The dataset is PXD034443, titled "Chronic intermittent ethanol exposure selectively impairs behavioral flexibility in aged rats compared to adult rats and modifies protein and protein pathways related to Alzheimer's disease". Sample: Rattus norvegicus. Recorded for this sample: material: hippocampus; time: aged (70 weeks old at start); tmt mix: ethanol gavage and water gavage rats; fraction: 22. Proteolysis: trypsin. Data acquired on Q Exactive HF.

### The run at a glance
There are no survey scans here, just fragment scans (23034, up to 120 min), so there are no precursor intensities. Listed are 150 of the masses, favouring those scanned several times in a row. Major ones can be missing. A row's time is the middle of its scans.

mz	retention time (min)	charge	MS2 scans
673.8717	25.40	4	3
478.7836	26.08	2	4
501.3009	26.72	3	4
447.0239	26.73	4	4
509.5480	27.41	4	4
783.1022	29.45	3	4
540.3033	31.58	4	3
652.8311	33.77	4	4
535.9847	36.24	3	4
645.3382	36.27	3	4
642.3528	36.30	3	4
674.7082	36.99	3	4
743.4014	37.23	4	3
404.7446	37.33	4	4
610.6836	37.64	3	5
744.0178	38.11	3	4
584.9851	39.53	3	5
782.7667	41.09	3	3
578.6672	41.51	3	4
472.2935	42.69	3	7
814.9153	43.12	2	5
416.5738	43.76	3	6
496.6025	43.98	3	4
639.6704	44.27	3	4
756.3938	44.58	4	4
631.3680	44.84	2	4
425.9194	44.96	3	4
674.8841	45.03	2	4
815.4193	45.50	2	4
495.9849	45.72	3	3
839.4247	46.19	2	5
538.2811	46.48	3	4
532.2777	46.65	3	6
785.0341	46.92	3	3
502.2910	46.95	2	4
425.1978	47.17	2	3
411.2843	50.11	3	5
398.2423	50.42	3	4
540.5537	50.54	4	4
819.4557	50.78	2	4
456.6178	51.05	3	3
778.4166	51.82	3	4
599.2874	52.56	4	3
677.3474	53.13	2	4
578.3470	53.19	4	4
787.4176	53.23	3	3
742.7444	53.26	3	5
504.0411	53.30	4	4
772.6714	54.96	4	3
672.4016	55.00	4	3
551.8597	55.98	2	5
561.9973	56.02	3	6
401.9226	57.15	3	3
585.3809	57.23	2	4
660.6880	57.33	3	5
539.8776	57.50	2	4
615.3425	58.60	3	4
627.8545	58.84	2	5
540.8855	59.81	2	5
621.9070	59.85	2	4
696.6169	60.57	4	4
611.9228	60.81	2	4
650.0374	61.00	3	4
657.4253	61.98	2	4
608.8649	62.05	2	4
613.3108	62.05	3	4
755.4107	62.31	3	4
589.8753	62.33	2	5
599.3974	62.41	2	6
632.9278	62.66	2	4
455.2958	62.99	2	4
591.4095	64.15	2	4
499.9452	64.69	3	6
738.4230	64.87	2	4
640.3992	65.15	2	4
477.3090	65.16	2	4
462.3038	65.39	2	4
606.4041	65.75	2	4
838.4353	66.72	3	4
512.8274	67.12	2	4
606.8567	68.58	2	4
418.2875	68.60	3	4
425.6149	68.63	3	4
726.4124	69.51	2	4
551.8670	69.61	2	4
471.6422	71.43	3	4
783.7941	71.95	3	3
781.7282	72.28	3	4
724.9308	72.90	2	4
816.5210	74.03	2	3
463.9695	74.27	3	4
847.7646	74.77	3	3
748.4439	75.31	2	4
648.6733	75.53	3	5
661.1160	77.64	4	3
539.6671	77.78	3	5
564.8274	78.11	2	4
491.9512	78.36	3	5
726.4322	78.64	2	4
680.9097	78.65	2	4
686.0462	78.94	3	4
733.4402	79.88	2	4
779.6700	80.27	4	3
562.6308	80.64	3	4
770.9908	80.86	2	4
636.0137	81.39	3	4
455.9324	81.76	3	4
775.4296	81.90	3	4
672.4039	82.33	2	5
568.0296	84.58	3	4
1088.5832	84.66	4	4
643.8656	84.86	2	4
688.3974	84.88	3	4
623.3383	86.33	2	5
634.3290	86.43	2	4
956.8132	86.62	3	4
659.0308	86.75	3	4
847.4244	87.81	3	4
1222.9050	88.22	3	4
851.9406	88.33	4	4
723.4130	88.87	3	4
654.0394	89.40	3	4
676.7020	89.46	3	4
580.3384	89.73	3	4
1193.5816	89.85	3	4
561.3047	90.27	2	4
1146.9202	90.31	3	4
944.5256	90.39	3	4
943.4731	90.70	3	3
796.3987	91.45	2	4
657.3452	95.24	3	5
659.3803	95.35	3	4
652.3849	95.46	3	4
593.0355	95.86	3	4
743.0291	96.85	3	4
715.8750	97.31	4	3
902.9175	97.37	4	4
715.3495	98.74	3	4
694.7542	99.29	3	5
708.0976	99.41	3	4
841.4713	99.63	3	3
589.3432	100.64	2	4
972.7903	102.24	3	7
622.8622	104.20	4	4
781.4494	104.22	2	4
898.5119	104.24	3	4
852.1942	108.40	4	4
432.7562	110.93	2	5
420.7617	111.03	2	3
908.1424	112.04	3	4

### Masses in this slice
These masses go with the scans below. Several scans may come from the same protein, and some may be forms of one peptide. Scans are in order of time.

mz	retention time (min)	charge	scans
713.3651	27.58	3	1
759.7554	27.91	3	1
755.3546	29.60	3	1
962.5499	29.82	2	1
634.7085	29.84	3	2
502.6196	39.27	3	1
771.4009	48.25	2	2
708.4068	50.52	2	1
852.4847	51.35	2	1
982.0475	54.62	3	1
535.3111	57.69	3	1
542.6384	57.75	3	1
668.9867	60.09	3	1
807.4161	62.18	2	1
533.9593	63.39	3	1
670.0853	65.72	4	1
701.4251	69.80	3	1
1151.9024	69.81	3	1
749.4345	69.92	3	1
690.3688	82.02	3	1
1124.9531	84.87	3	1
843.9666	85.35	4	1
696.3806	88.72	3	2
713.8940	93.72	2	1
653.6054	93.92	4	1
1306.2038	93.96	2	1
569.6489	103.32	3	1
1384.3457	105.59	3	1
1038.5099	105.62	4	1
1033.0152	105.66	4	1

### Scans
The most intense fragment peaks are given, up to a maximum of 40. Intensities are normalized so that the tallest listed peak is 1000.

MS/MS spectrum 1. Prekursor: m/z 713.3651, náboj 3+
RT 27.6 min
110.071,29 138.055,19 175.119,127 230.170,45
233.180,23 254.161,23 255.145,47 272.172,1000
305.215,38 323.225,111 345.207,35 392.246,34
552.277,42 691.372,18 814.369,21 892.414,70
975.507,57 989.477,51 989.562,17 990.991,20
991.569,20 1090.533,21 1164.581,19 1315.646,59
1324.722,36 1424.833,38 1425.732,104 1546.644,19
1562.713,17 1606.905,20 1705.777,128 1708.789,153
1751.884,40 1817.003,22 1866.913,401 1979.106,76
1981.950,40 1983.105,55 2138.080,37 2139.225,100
Putative IDs: {"[TMTpro]-SC[Carbamidomethyl]PGADK[TMTpro]GPASDDPR": "99%"}
From: Protein kinase C beta type (Prkcb, P68403)
Peak annotations: 175.119 y1, 272.172 y2, 814.369 y8, 392.246 b1, 552.277 b2, 892.414 b6, 1324.722 b7, 691.372 b8++, 1751.884 b12, 1866.913 b13, 254.161 y2-H2O, 255.145 y2-NH3, 2138.080 parent, 305.215 whole tag

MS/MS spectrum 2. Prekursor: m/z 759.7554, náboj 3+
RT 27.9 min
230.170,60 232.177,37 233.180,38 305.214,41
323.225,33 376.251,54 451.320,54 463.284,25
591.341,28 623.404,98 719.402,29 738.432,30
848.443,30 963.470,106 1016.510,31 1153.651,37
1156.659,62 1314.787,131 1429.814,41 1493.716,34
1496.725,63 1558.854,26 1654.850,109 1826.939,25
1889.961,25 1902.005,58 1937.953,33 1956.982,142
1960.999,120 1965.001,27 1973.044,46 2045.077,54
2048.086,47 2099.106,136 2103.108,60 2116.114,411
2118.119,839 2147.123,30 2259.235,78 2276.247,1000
Putative IDs: {"[TMTpro]-ASQQEDSGK[TMTpro]DATK[TMTpro]": "99%"}
From: Ig-like domain-containing protein (A0ABK0LXE8)
Peak annotations: 451.320 y1, 623.404 y3, 738.432 y4, 1314.787 y7, 1429.814 y8, 1558.854 y9, 1902.005 y12, 376.251 b1, 463.284 b2, 591.341 b3, 719.402 b4, 848.443 b5, 963.470 b6, 1654.850 b10, 1826.939 b12, 305.214 whole tag

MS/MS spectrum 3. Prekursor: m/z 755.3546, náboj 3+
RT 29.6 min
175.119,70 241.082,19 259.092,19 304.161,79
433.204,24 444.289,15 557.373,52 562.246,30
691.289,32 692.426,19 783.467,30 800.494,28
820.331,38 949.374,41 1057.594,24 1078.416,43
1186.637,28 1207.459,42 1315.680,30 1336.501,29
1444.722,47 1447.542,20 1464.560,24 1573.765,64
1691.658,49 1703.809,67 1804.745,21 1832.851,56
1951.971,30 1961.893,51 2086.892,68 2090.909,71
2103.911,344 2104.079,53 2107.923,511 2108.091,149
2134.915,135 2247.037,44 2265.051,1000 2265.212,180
Putative IDs: {"[TMTpro]-RLPEQEEEEEEEEER": "99%"}
From: Protein phosphatase 1F (Ppm1f, Q9WVR7)
Peak annotations: 175.119 y1, 304.161 y2, 433.204 y3, 562.246 y4, 691.289 y5, 820.331 y6, 949.374 y7, 1078.416 y8, 1207.459 y9, 1336.501 y10, 1464.560 y11, 800.494 b4, 1057.594 b6, 1186.637 b7, 1315.680 b8, 1444.722 b9, 1573.765 b10, 1447.542 y11-NH3, 557.373 b2-NH3, 783.467 b4-NH3

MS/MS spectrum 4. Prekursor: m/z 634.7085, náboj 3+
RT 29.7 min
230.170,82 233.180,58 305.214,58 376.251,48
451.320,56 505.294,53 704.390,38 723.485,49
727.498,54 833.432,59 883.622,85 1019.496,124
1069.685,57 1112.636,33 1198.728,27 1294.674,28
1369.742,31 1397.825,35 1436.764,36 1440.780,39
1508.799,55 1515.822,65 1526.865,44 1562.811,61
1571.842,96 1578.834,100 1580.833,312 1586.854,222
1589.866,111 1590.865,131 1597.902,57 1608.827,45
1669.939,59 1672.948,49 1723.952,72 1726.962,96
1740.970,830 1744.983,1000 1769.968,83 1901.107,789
Putative IDs: {"[TMTpro]-AEQAEADK[TMTpro]K[TMTpro]": "90%"}
From: Tropomyosin alpha-1 chain (Tpm1, P04692) (or a close relative)
Peak annotations: 451.320 y1, 883.622 y2, 1069.685 y4, 1198.728 y5, 1397.825 y7, 1526.865 y8, 376.251 b1, 505.294 b2, 704.390 b4, 833.432 b5, 1019.496 b7, 305.214 whole tag

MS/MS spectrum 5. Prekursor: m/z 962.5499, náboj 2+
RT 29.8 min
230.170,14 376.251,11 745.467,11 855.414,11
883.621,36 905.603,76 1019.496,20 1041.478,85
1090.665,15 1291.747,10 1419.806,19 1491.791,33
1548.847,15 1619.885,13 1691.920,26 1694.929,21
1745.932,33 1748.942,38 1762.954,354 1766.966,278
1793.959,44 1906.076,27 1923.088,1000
Putative IDs: {"[TMTpro]-AEQAEADK[TMTpro]K[TMTpro] + a sodium ion in place of a proton (+21.982 Da) (site open)": "40%"}
From: Tropomyosin alpha-1 chain (Tpm1, P04692) (or a close relative), if the peptide is right
Peak annotations: 883.621 y2, 1291.747 y6, 1419.806 y7, 1548.847 y8, 376.251 b1, 855.414 b5, 1041.478 b7

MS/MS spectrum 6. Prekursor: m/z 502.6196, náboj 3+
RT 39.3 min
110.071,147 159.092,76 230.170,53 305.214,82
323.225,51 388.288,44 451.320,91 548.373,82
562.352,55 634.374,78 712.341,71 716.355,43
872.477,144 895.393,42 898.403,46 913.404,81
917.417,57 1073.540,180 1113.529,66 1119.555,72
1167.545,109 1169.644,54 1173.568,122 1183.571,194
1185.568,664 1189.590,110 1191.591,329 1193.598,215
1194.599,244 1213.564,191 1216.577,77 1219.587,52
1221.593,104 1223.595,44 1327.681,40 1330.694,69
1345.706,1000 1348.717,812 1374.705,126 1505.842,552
Putative IDs: unidentified

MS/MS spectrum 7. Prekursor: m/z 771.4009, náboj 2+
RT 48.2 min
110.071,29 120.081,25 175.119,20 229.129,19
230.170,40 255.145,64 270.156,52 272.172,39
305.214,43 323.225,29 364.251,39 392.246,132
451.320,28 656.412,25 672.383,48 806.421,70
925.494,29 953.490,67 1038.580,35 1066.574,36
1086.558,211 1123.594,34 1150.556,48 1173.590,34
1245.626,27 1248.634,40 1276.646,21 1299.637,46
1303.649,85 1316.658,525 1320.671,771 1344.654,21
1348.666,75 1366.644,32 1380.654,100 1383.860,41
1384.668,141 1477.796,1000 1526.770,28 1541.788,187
Putative IDs: {"[TMTpro]-SPSTEFIGM[Oxidation]PR": "90%"}
From: Glutamate carboxypeptidase 2 (Folh1, P70627)
Peak annotations: 175.119 y1, 272.172 y2, 1150.556 y10, 392.246 b1, 806.421 b5, 953.490 b6, 1066.574 b7, 1123.594 b8, 255.145 y2-NH3, 672.383 y6-CH4SO, 1086.558 y10-CH4SO, 364.251 a1, 925.494 a6, 1038.580 a7, 1541.788 parent, 120.081 imm F, 305.214 whole tag

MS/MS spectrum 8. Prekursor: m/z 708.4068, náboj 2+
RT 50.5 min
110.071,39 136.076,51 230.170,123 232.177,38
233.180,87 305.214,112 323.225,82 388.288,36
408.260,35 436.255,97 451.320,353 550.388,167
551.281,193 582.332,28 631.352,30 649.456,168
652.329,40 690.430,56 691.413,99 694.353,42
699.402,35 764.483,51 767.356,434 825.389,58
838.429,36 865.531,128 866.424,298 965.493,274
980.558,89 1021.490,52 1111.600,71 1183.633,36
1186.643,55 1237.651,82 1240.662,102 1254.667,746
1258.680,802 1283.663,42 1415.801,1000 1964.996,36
Putative IDs: {"[TMTpro]-MDTDVVK[TMTpro]": "99%"}
From: Ubiquitin-conjugating enzyme E2 H (Ube2h, M0R4P9)
Peak annotations: 451.320 y1, 550.388 y2, 649.456 y3, 764.483 y4, 865.531 y5, 980.558 y6, 436.255 b1, 551.281 b2, 652.329 b3, 767.356 b4, 866.424 b5, 965.493 b6, 408.260 a1, 838.429 a5, 699.402 parent-H2O++, 1415.801 parent, 305.214 whole tag

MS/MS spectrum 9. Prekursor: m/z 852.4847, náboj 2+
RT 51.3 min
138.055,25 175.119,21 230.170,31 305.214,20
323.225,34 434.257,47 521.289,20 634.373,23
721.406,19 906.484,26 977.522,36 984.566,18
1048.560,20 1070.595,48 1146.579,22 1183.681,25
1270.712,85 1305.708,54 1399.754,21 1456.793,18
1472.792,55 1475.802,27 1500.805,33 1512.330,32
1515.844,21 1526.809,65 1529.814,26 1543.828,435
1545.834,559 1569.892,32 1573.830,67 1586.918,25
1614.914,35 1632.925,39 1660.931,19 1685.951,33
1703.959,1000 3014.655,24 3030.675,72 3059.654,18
Putative IDs: {"[TMTpro]-ESLSGQAATRPLVA": "90%"}
From: Cytochrome b-c1 complex subunit Rieske, mitochondrial (Uqcrfs1, P20788)
Peak annotations: 1070.595 y11, 1183.681 y12, 1270.712 y13, 434.257 b1, 521.289 b2, 634.373 b3, 721.406 b4, 906.484 b6, 977.522 b7, 1048.560 b8, 1305.708 b10, 1515.844 b12, 1614.914 b13, 1586.918 a13, 1703.959 parent, 305.214 whole tag

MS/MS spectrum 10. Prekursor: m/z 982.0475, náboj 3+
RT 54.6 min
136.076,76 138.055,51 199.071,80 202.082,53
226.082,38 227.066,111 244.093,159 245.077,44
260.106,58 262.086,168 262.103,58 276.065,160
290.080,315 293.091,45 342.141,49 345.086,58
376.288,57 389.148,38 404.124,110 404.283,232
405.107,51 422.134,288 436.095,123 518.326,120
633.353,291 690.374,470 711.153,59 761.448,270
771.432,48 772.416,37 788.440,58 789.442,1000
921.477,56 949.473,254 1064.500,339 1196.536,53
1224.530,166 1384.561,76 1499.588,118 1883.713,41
Putative IDs: {"[TMTpro]-VNDGVC[Carbamidomethyl]DC[Carbamidomethyl]C[Carbamidomethyl]DGTDEYNSGTVC[Carbamidomethyl]EN": "99%"}
From: Glucosidase 2 subunit beta (Prkcsh, F7EM53)
Peak annotations: 262.103 y2, 422.134 y3, 404.283 b1, 518.326 b2, 633.353 b3, 690.374 b4, 789.442 b5, 949.473 b6, 1064.500 b7, 1224.530 b8, 1384.561 b9, 1499.588 b10, 244.093 y2-H2O, 245.077 y2-NH3, 404.124 y3-H2O, 405.107 y3-NH3, 771.432 b5-H2O, 772.416 b5-NH3, 1883.713 b14-H2O, 376.288 a1, 761.448 a5, 921.477 a6, 1196.536 a8, 202.082 internal-NS, 260.106 internal-VC[Carbamidomethyl], 262.086 internal-C[Carbamidomethyl]E-CO, 276.065 internal-C[Carbamidomethyl]D, 290.080 internal-C[Carbamidomethyl]E, 389.148 internal-VC[Carbamidomethyl]E, 436.095 internal-C[Carbamidomethyl]DC[Carbamidomethyl], 136.076 imm Y

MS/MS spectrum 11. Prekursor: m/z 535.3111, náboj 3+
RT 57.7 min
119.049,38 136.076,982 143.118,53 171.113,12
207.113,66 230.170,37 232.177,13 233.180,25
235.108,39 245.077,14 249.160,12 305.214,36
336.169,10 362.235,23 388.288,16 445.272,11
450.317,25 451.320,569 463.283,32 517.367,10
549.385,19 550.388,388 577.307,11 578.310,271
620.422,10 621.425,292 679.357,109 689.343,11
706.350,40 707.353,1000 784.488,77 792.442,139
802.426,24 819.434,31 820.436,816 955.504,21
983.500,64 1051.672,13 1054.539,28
Putative IDs: {"[TMTpro]-GTDELYAVK[TMTpro]": "99%"}
From: Protein kinase C beta type (Prkcb, P68403)
Peak annotations: 451.320 y1, 550.388 y2, 621.425 y3, 784.488 y4, 362.235 b1, 463.283 b2, 578.310 b3, 707.353 b4, 820.436 b5, 983.500 b6, 1054.539 b7, 445.272 b2-H2O, 689.343 b4-H2O, 802.426 b5-H2O, 679.357 a4, 792.442 a5, 955.504 a6, 143.118 internal-AV-CO, 171.113 internal-AV, 207.113 internal-YA-CO, 235.108 internal-YA, 245.077 internal-DE, 136.076 imm Y, 305.214 whole tag

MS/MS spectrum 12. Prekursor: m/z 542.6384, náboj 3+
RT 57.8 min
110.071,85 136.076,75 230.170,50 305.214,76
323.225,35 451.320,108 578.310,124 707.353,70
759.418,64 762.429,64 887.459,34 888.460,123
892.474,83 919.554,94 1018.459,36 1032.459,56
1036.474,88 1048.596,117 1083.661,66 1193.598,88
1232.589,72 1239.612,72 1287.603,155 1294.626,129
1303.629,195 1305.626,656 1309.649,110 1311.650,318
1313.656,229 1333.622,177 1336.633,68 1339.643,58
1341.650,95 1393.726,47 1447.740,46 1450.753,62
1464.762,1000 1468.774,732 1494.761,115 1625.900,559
Putative IDs: unassigned

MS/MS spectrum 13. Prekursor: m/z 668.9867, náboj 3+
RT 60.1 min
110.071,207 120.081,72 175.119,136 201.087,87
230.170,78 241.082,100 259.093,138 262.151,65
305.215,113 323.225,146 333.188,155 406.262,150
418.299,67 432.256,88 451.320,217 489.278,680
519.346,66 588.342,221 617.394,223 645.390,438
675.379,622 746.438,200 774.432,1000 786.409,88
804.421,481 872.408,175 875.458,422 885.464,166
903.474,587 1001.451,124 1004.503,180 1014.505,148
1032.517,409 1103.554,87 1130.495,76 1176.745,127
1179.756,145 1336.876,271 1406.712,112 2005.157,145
Putative IDs: {"[TMTpro]-TLS[Phospho]GEEEAESVGVASR": "99%"}
From: BLOC-1-related complex subunit 6 (Borcs6, Q66H43)
Peak annotations: 175.119 y1, 262.151 y2, 333.188 y3, 432.256 y4, 489.278 y5, 588.342 y6, 675.379 y7, 804.421 y8, 875.458 y9, 1004.503 y10, 406.262 b1, 519.346 b2, 872.408 b5, 1001.451 b6, 1130.495 b7, 786.409 y8-H2O, 645.390 b4-H3PO4, 774.432 b5-H3PO4, 903.474 b6-H3PO4, 1032.517 b7-H3PO4, 1103.554 b8-H3PO4, 201.087 internal-EA, 241.082 internal-EE-H2O, 259.093 internal-EE, 305.215 whole tag

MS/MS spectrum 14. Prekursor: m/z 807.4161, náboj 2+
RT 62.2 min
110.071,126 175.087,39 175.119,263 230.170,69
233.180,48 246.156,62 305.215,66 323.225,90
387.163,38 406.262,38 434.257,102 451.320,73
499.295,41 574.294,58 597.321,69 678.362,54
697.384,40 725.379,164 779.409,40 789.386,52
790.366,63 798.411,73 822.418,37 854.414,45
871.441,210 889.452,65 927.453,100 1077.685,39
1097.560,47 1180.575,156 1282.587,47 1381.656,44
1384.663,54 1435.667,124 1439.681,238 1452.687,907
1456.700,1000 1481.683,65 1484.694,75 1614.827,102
Putative IDs: {"[TMTpro]-EYQW[Oxidation]IGLNDR": "90%"}
From: Brevican core protein (Bcan, P55068)
Peak annotations: 175.119 y1, 574.294 y5, 889.452 y7, 1180.575 y9, 434.257 b1, 597.321 b2, 725.379 b3, 927.453 b4, 1097.560 b6, 387.163 y3-NH3, 871.441 y7-H2O, 406.262 a1, 697.384 a3, 798.411 parent-H2O++, 305.215 whole tag

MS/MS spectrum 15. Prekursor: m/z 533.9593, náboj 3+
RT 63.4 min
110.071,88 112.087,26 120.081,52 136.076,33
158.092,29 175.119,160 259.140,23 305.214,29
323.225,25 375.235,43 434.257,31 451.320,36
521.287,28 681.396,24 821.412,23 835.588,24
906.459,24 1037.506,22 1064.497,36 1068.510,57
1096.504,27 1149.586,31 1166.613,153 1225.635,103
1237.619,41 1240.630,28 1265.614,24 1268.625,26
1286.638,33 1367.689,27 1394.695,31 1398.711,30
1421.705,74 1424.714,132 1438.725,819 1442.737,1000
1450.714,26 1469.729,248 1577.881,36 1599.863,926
Putative IDs: {"[TMTpro]-ESLQQLAEVTR with a sodium ion in place of a proton (+21.982 Da) (unlocalised)": "40%"}
From: Glucosidase 2 subunit beta (Prkcsh, F7EM53), if the peptide is right
Peak annotations: 175.119 y1, 375.235 y3, 1166.613 y10, 434.257 b1, 521.287 b2, 1225.635 b8, 158.092 y1-NH3, 259.140 y2-NH3, 821.412 y7-NH3, 1149.586 y10-NH3, 1599.863 parent, 112.087 imm R-NH3, 305.214 whole tag

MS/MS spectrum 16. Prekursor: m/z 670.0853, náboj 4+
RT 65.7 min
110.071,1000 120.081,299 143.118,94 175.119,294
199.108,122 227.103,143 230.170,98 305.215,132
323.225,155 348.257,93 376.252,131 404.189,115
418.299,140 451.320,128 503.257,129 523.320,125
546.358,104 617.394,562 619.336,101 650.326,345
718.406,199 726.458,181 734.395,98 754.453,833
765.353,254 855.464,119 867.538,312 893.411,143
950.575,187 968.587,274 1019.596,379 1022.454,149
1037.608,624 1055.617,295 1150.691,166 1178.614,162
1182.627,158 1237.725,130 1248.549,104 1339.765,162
Putative IDs: {"[TMTpro]-ALGAHLTSIC[Carbamidomethyl]TPEEQDFVNDR": "99%"}
From: Brevican core protein (Bcan, P55068)
Peak annotations: 175.119 y1, 404.189 y3, 503.257 y4, 650.326 y5, 765.353 y6, 893.411 y7, 1022.454 y8, 1248.549 y10, 376.252 b1, 546.358 b3, 617.394 b4, 754.453 b5, 867.538 b6, 968.587 b7, 1055.617 b8, 950.575 b7-H2O, 1037.608 b8-H2O, 1150.691 b9-H2O, 348.257 a1, 726.458 a5, 199.108 internal-TP, 227.103 internal-PE, 110.071 imm H, 120.081 imm F, 305.215 whole tag

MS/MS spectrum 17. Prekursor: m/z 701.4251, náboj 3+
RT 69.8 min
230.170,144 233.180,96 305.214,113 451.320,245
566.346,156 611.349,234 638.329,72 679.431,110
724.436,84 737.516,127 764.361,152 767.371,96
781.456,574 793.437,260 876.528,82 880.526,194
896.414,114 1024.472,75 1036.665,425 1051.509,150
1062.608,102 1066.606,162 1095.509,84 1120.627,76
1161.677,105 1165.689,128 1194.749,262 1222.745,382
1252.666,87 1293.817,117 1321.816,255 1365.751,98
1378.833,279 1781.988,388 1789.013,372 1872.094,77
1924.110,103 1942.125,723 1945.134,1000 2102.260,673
Putative IDs: {"[TMTpro]-K[TMTpro]LGEWVGLC[Carbamidomethyl]K[TMTpro]": "99%"}
From: 40S ribosomal protein S12 (Rps12l4, A0A8I6ACY4)
Peak annotations: 451.320 y1, 611.349 y2, 724.436 y3, 781.456 y4, 880.526 y5, 1066.606 y6, 1252.666 y8, 1365.751 y9, 737.516 b1, 1036.665 b4, 1222.745 b5, 1321.816 b6, 1378.833 b7, 1194.749 a5, 1293.817 a6, 2102.260 parent, 305.214 whole tag

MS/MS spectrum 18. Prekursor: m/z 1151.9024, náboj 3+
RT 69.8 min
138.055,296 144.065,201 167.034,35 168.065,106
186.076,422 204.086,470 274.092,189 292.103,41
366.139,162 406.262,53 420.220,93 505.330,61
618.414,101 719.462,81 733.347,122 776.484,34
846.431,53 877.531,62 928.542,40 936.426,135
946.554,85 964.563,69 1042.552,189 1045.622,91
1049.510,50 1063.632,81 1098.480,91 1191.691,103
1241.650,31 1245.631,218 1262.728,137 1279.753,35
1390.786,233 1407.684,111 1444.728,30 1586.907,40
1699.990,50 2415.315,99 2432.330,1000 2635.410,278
Putative IDs: {"[TMTpro]-TVLTGTSVQAQPVLPTDSASR + O-linked sugar of composition HexNAc2Hex2NeuAc1 (+1021.360 Da) (site open)": "90%"}
From: Brevican core protein (Bcan, P55068)
Peak annotations: 420.220 y4, 733.347 y7, 846.431 y8, 1042.552 y10, 1241.650 y12, 406.262 b1, 505.330 b2, 618.414 b3, 719.462 b4, 776.484 b5, 877.531 b6, 964.563 b7, 1063.632 b8, 1191.691 b9, 1262.728 b10, 1390.786 b11, 1586.907 b13, 1699.990 b14, 946.554 b7-H2O, 1045.622 b8-H2O, 138.055 ox HexNAc fragment, 144.065 ox HexNAc fragment, 168.065 ox HexNAc-2H2O, 186.076 ox HexNAc-H2O, 204.086 ox HexNAc, 274.092 ox NeuAc-H2O, 292.103 ox NeuAc, 366.139 ox HexHexNAc, 2432.330 Y0, 2635.410 Y1

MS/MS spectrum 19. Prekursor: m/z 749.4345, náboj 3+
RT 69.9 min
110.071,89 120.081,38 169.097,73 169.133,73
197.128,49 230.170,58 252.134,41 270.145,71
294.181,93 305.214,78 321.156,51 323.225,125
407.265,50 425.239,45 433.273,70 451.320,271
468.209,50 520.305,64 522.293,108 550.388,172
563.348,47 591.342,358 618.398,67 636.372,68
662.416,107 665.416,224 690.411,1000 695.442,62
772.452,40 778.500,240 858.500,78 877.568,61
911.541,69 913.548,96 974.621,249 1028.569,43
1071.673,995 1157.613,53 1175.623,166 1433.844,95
Putative IDs: {"[TMTpro]-QSAVPATSEPPVLDVK[TMTpro]": "99%"}
From: Cytochrome b-c1 complex subunit Rieske, mitochondrial (Uqcrfs1, P20788)
Peak annotations: 451.320 y1, 550.388 y2, 665.416 y3, 778.500 y4, 877.568 y5, 974.621 y6, 1071.673 y7, 433.273 b1, 520.305 b2, 591.342 b3, 690.411 b4, 858.500 b6, 1175.623 b9, 1028.569 b8-H2O, 1157.613 b9-H2O, 563.348 a3, 662.416 a4, 169.097 internal-PA, 169.133 internal-VP-CO, 197.128 internal-VP, 252.134 internal-PAT-H2O, 270.145 internal-PAT, 294.181 internal-PPV, 407.265 internal-PPVL, 425.239 internal-PVLD, 522.293 internal-PPVLD, 305.214 whole tag

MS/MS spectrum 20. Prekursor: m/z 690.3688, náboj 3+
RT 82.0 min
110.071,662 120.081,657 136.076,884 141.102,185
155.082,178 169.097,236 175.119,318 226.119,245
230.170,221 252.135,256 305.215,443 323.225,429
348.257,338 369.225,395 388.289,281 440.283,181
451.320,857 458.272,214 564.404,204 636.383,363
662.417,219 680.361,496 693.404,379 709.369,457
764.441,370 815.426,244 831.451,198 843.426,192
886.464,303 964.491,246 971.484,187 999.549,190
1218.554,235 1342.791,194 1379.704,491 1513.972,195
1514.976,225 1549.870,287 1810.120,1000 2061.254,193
Putative IDs: {"[TMTpro]-DM[Oxidation]LYQVLAVEEPSVR": "99%"}
From: Sepiapterin reductase (Spr, P18297)
Peak annotations: 175.119 y1, 458.272 y4, 815.426 y7, 886.464 y8, 999.549 y9, 680.361 b3, 843.426 b4, 971.484 b5, 136.076 imm Y, 305.215 whole tag

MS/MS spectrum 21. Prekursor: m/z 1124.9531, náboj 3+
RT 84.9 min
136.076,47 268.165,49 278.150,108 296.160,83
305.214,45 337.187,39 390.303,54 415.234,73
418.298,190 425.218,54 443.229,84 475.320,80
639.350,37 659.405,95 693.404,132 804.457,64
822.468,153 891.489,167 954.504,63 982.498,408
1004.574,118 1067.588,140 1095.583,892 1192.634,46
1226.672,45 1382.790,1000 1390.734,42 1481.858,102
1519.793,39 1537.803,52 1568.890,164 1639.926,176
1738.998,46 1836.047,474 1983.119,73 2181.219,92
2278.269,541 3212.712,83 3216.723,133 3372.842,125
Putative IDs: {"[TMTpro]-IGPSYC[Carbamidomethyl]LPPTFPVASVPC[Carbamidomethyl]K[TMTpro]PGGPIPR": "99%"}
From: Phosphoribosylformylglycinamidine synthase (Pfas, D4AB17)
Peak annotations: 693.404 y7, 1382.790 y10, 1481.858 y11, 1568.890 y12, 1639.926 y13, 1738.998 y14, 1836.047 y15, 1983.119 y16, 2181.219 y18, 2278.269 y19, 418.298 b1, 475.320 b2, 659.405 b4, 822.468 b5, 982.498 b6, 1095.583 b7, 1192.634 b8, 1390.734 b10, 1537.803 b11, 804.457 b5-H2O, 1519.793 b11-H2O, 390.303 a1, 954.504 a6, 1067.588 a7, 3372.842 parent, 268.165 internal-PVA, 278.150 internal-PPT-H2O, 296.160 internal-PPT, 415.234 internal-FPVA, 443.229 internal-PPTF, 639.350 internal-PPTFPV, 136.076 imm Y, 305.214 whole tag

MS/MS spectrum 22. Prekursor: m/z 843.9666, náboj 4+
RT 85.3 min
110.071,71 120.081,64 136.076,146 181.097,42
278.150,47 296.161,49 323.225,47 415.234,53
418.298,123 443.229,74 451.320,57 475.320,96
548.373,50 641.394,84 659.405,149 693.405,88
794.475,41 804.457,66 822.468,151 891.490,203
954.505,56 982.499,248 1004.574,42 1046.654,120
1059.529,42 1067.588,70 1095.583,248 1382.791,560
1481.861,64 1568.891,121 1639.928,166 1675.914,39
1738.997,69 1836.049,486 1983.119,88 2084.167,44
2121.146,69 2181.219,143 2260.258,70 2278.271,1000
Same neutral mass as scan 21, in a different charge state and at about the same time. Shared peaks include scan 21's y11, y12, y13, y14, y15, y16, y18 and y19.
Putative IDs: {"[TMTpro]-IGPSYC[Carbamidomethyl]LPPTFPVASVPC[Carbamidomethyl]K[TMTpro]PGGPIPR": "99%"}
From: Phosphoribosylformylglycinamidine synthase (Pfas, D4AB17)
Peak annotations: 693.405 y7, 1382.791 y10, 1481.861 y11, 1568.891 y12, 1639.928 y13, 1738.997 y14, 1836.049 y15, 1983.119 y16, 2084.167 y17, 2181.219 y18, 2278.271 y19, 418.298 b1, 475.320 b2, 659.405 b4, 822.468 b5, 982.499 b6, 1095.583 b7, 2260.258 y19-H2O, 641.394 b4-H2O, 804.457 b5-H2O, 794.475 a5, 954.505 a6, 1067.588 a7, 278.150 internal-PPT-H2O, 296.161 internal-PPT, 415.234 internal-FPVA, 443.229 internal-PPTF, 120.081 imm F, 136.076 imm Y

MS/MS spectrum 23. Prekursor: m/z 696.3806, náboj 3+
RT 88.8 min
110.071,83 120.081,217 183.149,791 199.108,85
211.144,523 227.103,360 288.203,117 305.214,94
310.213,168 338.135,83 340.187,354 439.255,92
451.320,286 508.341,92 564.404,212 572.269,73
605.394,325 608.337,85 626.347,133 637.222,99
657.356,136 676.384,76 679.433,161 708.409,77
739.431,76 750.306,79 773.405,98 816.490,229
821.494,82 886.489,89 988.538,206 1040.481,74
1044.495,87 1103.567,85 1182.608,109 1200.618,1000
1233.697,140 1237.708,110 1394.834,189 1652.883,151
Putative IDs: no confident match

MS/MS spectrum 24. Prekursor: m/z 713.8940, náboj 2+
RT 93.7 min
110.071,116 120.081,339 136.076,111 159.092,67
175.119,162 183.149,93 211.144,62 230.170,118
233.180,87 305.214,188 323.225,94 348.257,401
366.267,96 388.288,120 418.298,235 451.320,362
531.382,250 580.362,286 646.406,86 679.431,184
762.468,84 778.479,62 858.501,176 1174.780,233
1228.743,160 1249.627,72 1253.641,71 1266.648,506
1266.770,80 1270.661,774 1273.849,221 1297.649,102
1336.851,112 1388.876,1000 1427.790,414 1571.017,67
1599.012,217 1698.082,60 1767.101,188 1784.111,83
Putative IDs: {"[TMTpro]-WFWSIVER": "60%"}
From: E3 ubiquitin-protein ligase UBR5 (Ubr5, Q62671), if the peptide is right
Peak annotations: 175.119 y1, 120.081 imm F, 159.092 imm W, 305.214 whole tag

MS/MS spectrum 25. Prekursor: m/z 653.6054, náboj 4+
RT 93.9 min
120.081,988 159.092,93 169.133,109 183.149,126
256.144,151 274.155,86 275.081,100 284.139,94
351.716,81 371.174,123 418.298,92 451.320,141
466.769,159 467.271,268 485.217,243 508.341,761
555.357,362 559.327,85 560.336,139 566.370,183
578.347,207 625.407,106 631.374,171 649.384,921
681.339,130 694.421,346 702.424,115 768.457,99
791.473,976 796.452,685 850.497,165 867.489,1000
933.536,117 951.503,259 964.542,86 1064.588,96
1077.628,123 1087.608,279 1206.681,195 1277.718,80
Putative IDs: {"[TMTpro]-SVSAFAPIC[Carbamidomethyl]NPVLC[Carbamidomethyl]PWGK[TMTpro]": "99%"}
From: S-formylglutathione hydrolase (Esd, B0BNE5)
Peak annotations: 451.320 y1, 508.341 y2, 694.421 y3, 791.473 y4, 951.503 y5, 1064.588 y6, 578.347 b3, 649.384 b4, 796.452 b5, 867.489 b6, 964.542 b7, 1077.628 b8, 560.336 b3-H2O, 631.374 b4-H2O, 768.457 a5, 256.144 internal-PW-CO, 275.081 internal-C[Carbamidomethyl]N, 284.139 internal-PW, 371.174 internal-PIC[Carbamidomethyl], 485.217 internal-PIC[Carbamidomethyl]N, 681.339 internal-PIC[Carbamidomethyl]NPV, 120.081 imm F, 159.092 imm W

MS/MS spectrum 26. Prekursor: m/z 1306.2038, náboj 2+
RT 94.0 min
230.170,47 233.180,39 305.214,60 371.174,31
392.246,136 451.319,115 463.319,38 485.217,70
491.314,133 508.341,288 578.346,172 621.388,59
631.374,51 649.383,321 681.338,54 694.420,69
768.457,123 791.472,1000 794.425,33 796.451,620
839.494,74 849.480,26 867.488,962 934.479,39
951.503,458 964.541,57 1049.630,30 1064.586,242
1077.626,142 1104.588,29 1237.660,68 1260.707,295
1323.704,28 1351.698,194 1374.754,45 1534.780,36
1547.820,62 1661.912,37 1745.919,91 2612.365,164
The same neutral mass as scan 25, in a different charge state and at about the same time. Recurring here: that scan's b7, b8, y1, y2, y3, y4, y5 and y6.
Putative IDs: {"[TMTpro]-SVSAFAPIC[Carbamidomethyl]NPVLC[Carbamidomethyl]PWGK[TMTpro]": "99%"}
From: S-formylglutathione hydrolase (Esd, B0BNE5)
Peak annotations: 451.319 y1, 508.341 y2, 694.420 y3, 791.472 y4, 951.503 y5, 1064.586 y6, 1260.707 y8, 1374.754 y9, 1534.780 y10, 392.246 b1, 491.314 b2, 578.346 b3, 649.383 b4, 796.451 b5, 867.488 b6, 964.541 b7, 1077.626 b8, 1237.660 b9, 1351.698 b10, 1547.820 b12, 934.479 y5-NH3, 631.374 b4-H2O, 849.480 b6-H2O, 463.319 a2, 621.388 a4, 768.457 a5, 839.494 a6, 1049.630 a8, 1323.704 a10, 371.174 internal-PIC[Carbamidomethyl], 485.217 internal-PIC[Carbamidomethyl]N, 681.338 internal-PIC[Carbamidomethyl]NPV, 305.214 whole tag

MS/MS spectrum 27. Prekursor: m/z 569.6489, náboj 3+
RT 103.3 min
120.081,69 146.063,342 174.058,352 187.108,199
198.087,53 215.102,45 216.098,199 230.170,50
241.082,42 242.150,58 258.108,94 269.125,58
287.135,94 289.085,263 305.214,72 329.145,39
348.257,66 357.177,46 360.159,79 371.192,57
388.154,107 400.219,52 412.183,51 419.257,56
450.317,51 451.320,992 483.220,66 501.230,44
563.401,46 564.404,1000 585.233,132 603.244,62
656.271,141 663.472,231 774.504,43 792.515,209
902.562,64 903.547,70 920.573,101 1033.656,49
Putative IDs: {"[Acetyl]-MDVNTALQEVLK[TMTpro]": "99%"}
From: 40S ribosomal protein S12 (Rps12l4, A0A8I6ACY4)
Peak annotations: 451.320 y1, 564.404 y2, 663.472 y3, 792.515 y4, 920.573 y5, 1033.656 y6, 174.058 b1, 289.085 b2, 388.154 b3, 603.244 b5, 774.504 y4-H2O, 902.562 y5-H2O, 903.547 y5-NH3, 585.233 b5-H2O, 656.271 b6-H2O, 146.063 a1, 360.159 a3, 187.108 internal-DV-CO, 198.087 internal-NT-H2O, 215.102 internal-DV, 216.098 internal-NT, 242.150 internal-LQ, 258.108 internal-QE, 269.125 internal-NTA-H2O, 287.135 internal-NTA, 329.145 internal-DVN, 357.177 internal-QEV, 371.192 internal-LQE, 400.219 internal-NTAL, 305.214 whole tag

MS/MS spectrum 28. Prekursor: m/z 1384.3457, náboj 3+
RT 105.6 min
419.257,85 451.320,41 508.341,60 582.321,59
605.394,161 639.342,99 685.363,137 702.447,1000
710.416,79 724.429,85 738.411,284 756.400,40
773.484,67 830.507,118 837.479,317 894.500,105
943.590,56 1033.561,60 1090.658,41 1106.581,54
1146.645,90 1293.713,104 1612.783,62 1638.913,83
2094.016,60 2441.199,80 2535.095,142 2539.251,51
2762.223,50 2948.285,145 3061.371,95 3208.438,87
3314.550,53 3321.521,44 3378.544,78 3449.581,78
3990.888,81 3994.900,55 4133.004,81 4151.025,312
Putative IDs: {"[TMTpro]-NYGVVGPDDLYDVYC[Carbamidomethyl]YAEDLNGELFLGAPPGK[TMTpro] + a sodium ion in place of a proton (+21.982 Da) (site open)": "90%"}
From: Brevican core protein (Bcan, P55068)
Peak annotations: 451.320 y1, 508.341 y2, 605.394 y3, 702.447 y4, 773.484 y5, 830.507 y6, 943.590 y7, 1090.658 y8, 2539.251 y20, 3314.550 y27, 419.257 b1, 582.321 b2, 639.342 b3, 738.411 b4, 837.479 b5, 894.500 b6, 1106.581 b8, 1612.783 b12, 2535.095 b19, 2762.223 b21, 2948.285 b23, 3061.371 b24, 3208.438 b25, 3321.521 b26, 3378.544 b27, 3449.581 b28, 710.416 a4, 4151.025 parent

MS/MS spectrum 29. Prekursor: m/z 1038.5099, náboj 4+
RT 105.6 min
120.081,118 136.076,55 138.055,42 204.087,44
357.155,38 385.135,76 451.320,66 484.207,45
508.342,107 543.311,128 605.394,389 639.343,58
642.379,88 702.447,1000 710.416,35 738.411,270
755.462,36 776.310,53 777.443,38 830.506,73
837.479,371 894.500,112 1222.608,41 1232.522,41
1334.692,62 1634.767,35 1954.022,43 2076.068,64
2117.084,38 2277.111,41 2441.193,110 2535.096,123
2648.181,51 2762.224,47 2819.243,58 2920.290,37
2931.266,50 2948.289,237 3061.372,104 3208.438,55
Putative IDs: no confident match

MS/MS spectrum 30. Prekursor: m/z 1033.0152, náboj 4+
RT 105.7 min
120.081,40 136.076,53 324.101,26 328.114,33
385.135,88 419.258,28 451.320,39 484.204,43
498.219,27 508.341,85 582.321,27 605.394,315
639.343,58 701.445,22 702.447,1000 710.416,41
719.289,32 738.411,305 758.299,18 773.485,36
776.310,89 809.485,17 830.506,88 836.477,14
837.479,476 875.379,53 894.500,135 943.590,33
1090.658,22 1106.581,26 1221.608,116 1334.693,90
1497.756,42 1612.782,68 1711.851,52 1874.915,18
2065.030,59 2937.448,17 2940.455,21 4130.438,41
Relative to scan 28, this peptide measures about 21.98 Da lighter. The peaks in common include that scan's y1, y2, y3, y4, y5, y6, y7 and y8.
Putative IDs: {"[TMTpro]-NYGVVGPDDLYDVYC[Carbamidomethyl]YAEDLNGELFLGAPPGK[TMTpro]": "99%"}
From: Brevican core protein (Bcan, P55068)
Peak annotations: 451.320 y1, 508.341 y2, 605.394 y3, 702.447 y4, 773.485 y5, 830.506 y6, 943.590 y7, 1090.658 y8, 419.258 b1, 582.321 b2, 639.343 b3, 738.411 b4, 837.479 b5, 894.500 b6, 1106.581 b8, 1221.608 b9, 1334.693 b10, 1497.756 b11, 1612.782 b12, 1711.851 b13, 1874.915 b14, 710.416 a4, 809.485 a5, 2065.030 parent++, 324.101 internal-YC[Carbamidomethyl], 328.114 internal-PDD, 385.135 internal-GPDD, 719.289 internal-PDDLYD, 120.081 imm F, 136.076 imm Y

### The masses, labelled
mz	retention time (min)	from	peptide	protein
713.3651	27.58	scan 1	[TMTpro]-SC[Carbamidomethyl]PGADK[TMTpro]GPASDDPR	Prkcb
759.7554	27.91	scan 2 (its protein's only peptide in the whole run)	[TMTpro]-ASQQEDSGK[TMTpro]DATK[TMTpro]	Ig-like domain-containing protein (A0ABK0LXE8) (rests on one peptide)
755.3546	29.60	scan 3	[TMTpro]-RLPEQEEEEEEEEER	Ppm1f
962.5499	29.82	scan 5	[TMTpro]-AEQAEADK[TMTpro]K[TMTpro] and a sodium ion in place of a proton (+21.982 Da), position not fixed by the fragments (only a guess)	Tpm1 (or a close relative), if the peptide is right
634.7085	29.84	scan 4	[TMTpro]-AEQAEADK[TMTpro]K[TMTpro]	Tpm1 (or a close relative)
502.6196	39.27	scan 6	unassigned	-
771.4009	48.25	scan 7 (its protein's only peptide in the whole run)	[TMTpro]-SPSTEFIGM[Oxidation]PR	Folh1 (rests on one peptide)
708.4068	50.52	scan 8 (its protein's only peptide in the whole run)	[TMTpro]-MDTDVVK[TMTpro]	Ube2h (rests on one peptide)
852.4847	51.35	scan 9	[TMTpro]-ESLSGQAATRPLVA	Uqcrfs1
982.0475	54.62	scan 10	[TMTpro]-VNDGVC[Carbamidomethyl]DC[Carbamidomethyl]C[Carbamidomethyl]DGTDEYNSGTVC[Carbamidomethyl]EN	Prkcsh
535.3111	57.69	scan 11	[TMTpro]-GTDELYAVK[TMTpro]	Prkcb
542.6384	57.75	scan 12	unassigned	-
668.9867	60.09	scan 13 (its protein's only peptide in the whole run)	[TMTpro]-TLS[Phospho]GEEEAESVGVASR	Borcs6 (rests on one peptide)
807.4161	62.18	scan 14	[TMTpro]-EYQW[Oxidation]IGLNDR	Bcan
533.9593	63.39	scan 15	[TMTpro]-ESLQQLAEVTR with a sodium ion in place of a proton (+21.982 Da); the site is not settled (only a guess)	Prkcsh, if the peptide is right
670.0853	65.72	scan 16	[TMTpro]-ALGAHLTSIC[Carbamidomethyl]TPEEQDFVNDR	Bcan
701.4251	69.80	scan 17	[TMTpro]-K[TMTpro]LGEWVGLC[Carbamidomethyl]K[TMTpro]	Rps12l4
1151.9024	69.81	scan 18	[TMTpro]-TVLTGTSVQAQPVLPTDSASR + O-linked sugar of composition HexNAc2Hex2NeuAc1 (+1021.360 Da) (site open)	Bcan
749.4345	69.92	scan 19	[TMTpro]-QSAVPATSEPPVLDVK[TMTpro]	Uqcrfs1
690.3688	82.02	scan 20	[TMTpro]-DM[Oxidation]LYQVLAVEEPSVR	Spr
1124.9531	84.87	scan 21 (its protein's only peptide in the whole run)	[TMTpro]-IGPSYC[Carbamidomethyl]LPPTFPVASVPC[Carbamidomethyl]K[TMTpro]PGGPIPR	Pfas (rests on one peptide)
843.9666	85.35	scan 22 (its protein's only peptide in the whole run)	[TMTpro]-IGPSYC[Carbamidomethyl]LPPTFPVASVPC[Carbamidomethyl]K[TMTpro]PGGPIPR	Pfas (rests on one peptide)
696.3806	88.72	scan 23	unassigned	-
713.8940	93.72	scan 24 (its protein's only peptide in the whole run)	[TMTpro]-WFWSIVER (uncertain)	Ubr5, if the peptide is right (rests on one peptide)
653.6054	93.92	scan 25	[TMTpro]-SVSAFAPIC[Carbamidomethyl]NPVLC[Carbamidomethyl]PWGK[TMTpro]	Esd
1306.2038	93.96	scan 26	[TMTpro]-SVSAFAPIC[Carbamidomethyl]NPVLC[Carbamidomethyl]PWGK[TMTpro]	Esd
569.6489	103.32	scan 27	[Acetyl]-MDVNTALQEVLK[TMTpro]	Rps12l4
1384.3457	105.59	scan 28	[TMTpro]-NYGVVGPDDLYDVYC[Carbamidomethyl]YAEDLNGELFLGAPPGK[TMTpro], carrying a sodium ion in place of a proton (+21.982 Da) at an undetermined site	Bcan
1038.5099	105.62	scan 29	unassigned	-
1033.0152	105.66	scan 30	[TMTpro]-NYGVVGPDDLYDVYC[Carbamidomethyl]YAEDLNGELFLGAPPGK[TMTpro]	Bcan

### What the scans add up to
- Scans 1 and 11: 2 peptides of Protein kinase C beta type (Prkcb, P68403). These scans cover residues 85-99 and 363-371 of its 671 residues.
- Scans 9 and 19: 2 peptides of Cytochrome b-c1 complex subunit Rieske, mitochondrial (Uqcrfs1, P20788). These scans cover residues 31-46 and 53-66 of its 274 residues.
- Scans 14, 16, 18, 28 and 30: 4 peptides of Brevican core protein (Bcan, P55068). These scans cover residues 235-266, 594-614, 694-714 and 717-726 of its 883 residues.
- Scans 17 and 27: 2 peptides of 40S ribosomal protein S12 (Rps12l4, A0A8I6ACY4). These scans cover residues 28-39 and 100-109 of its 148 residues.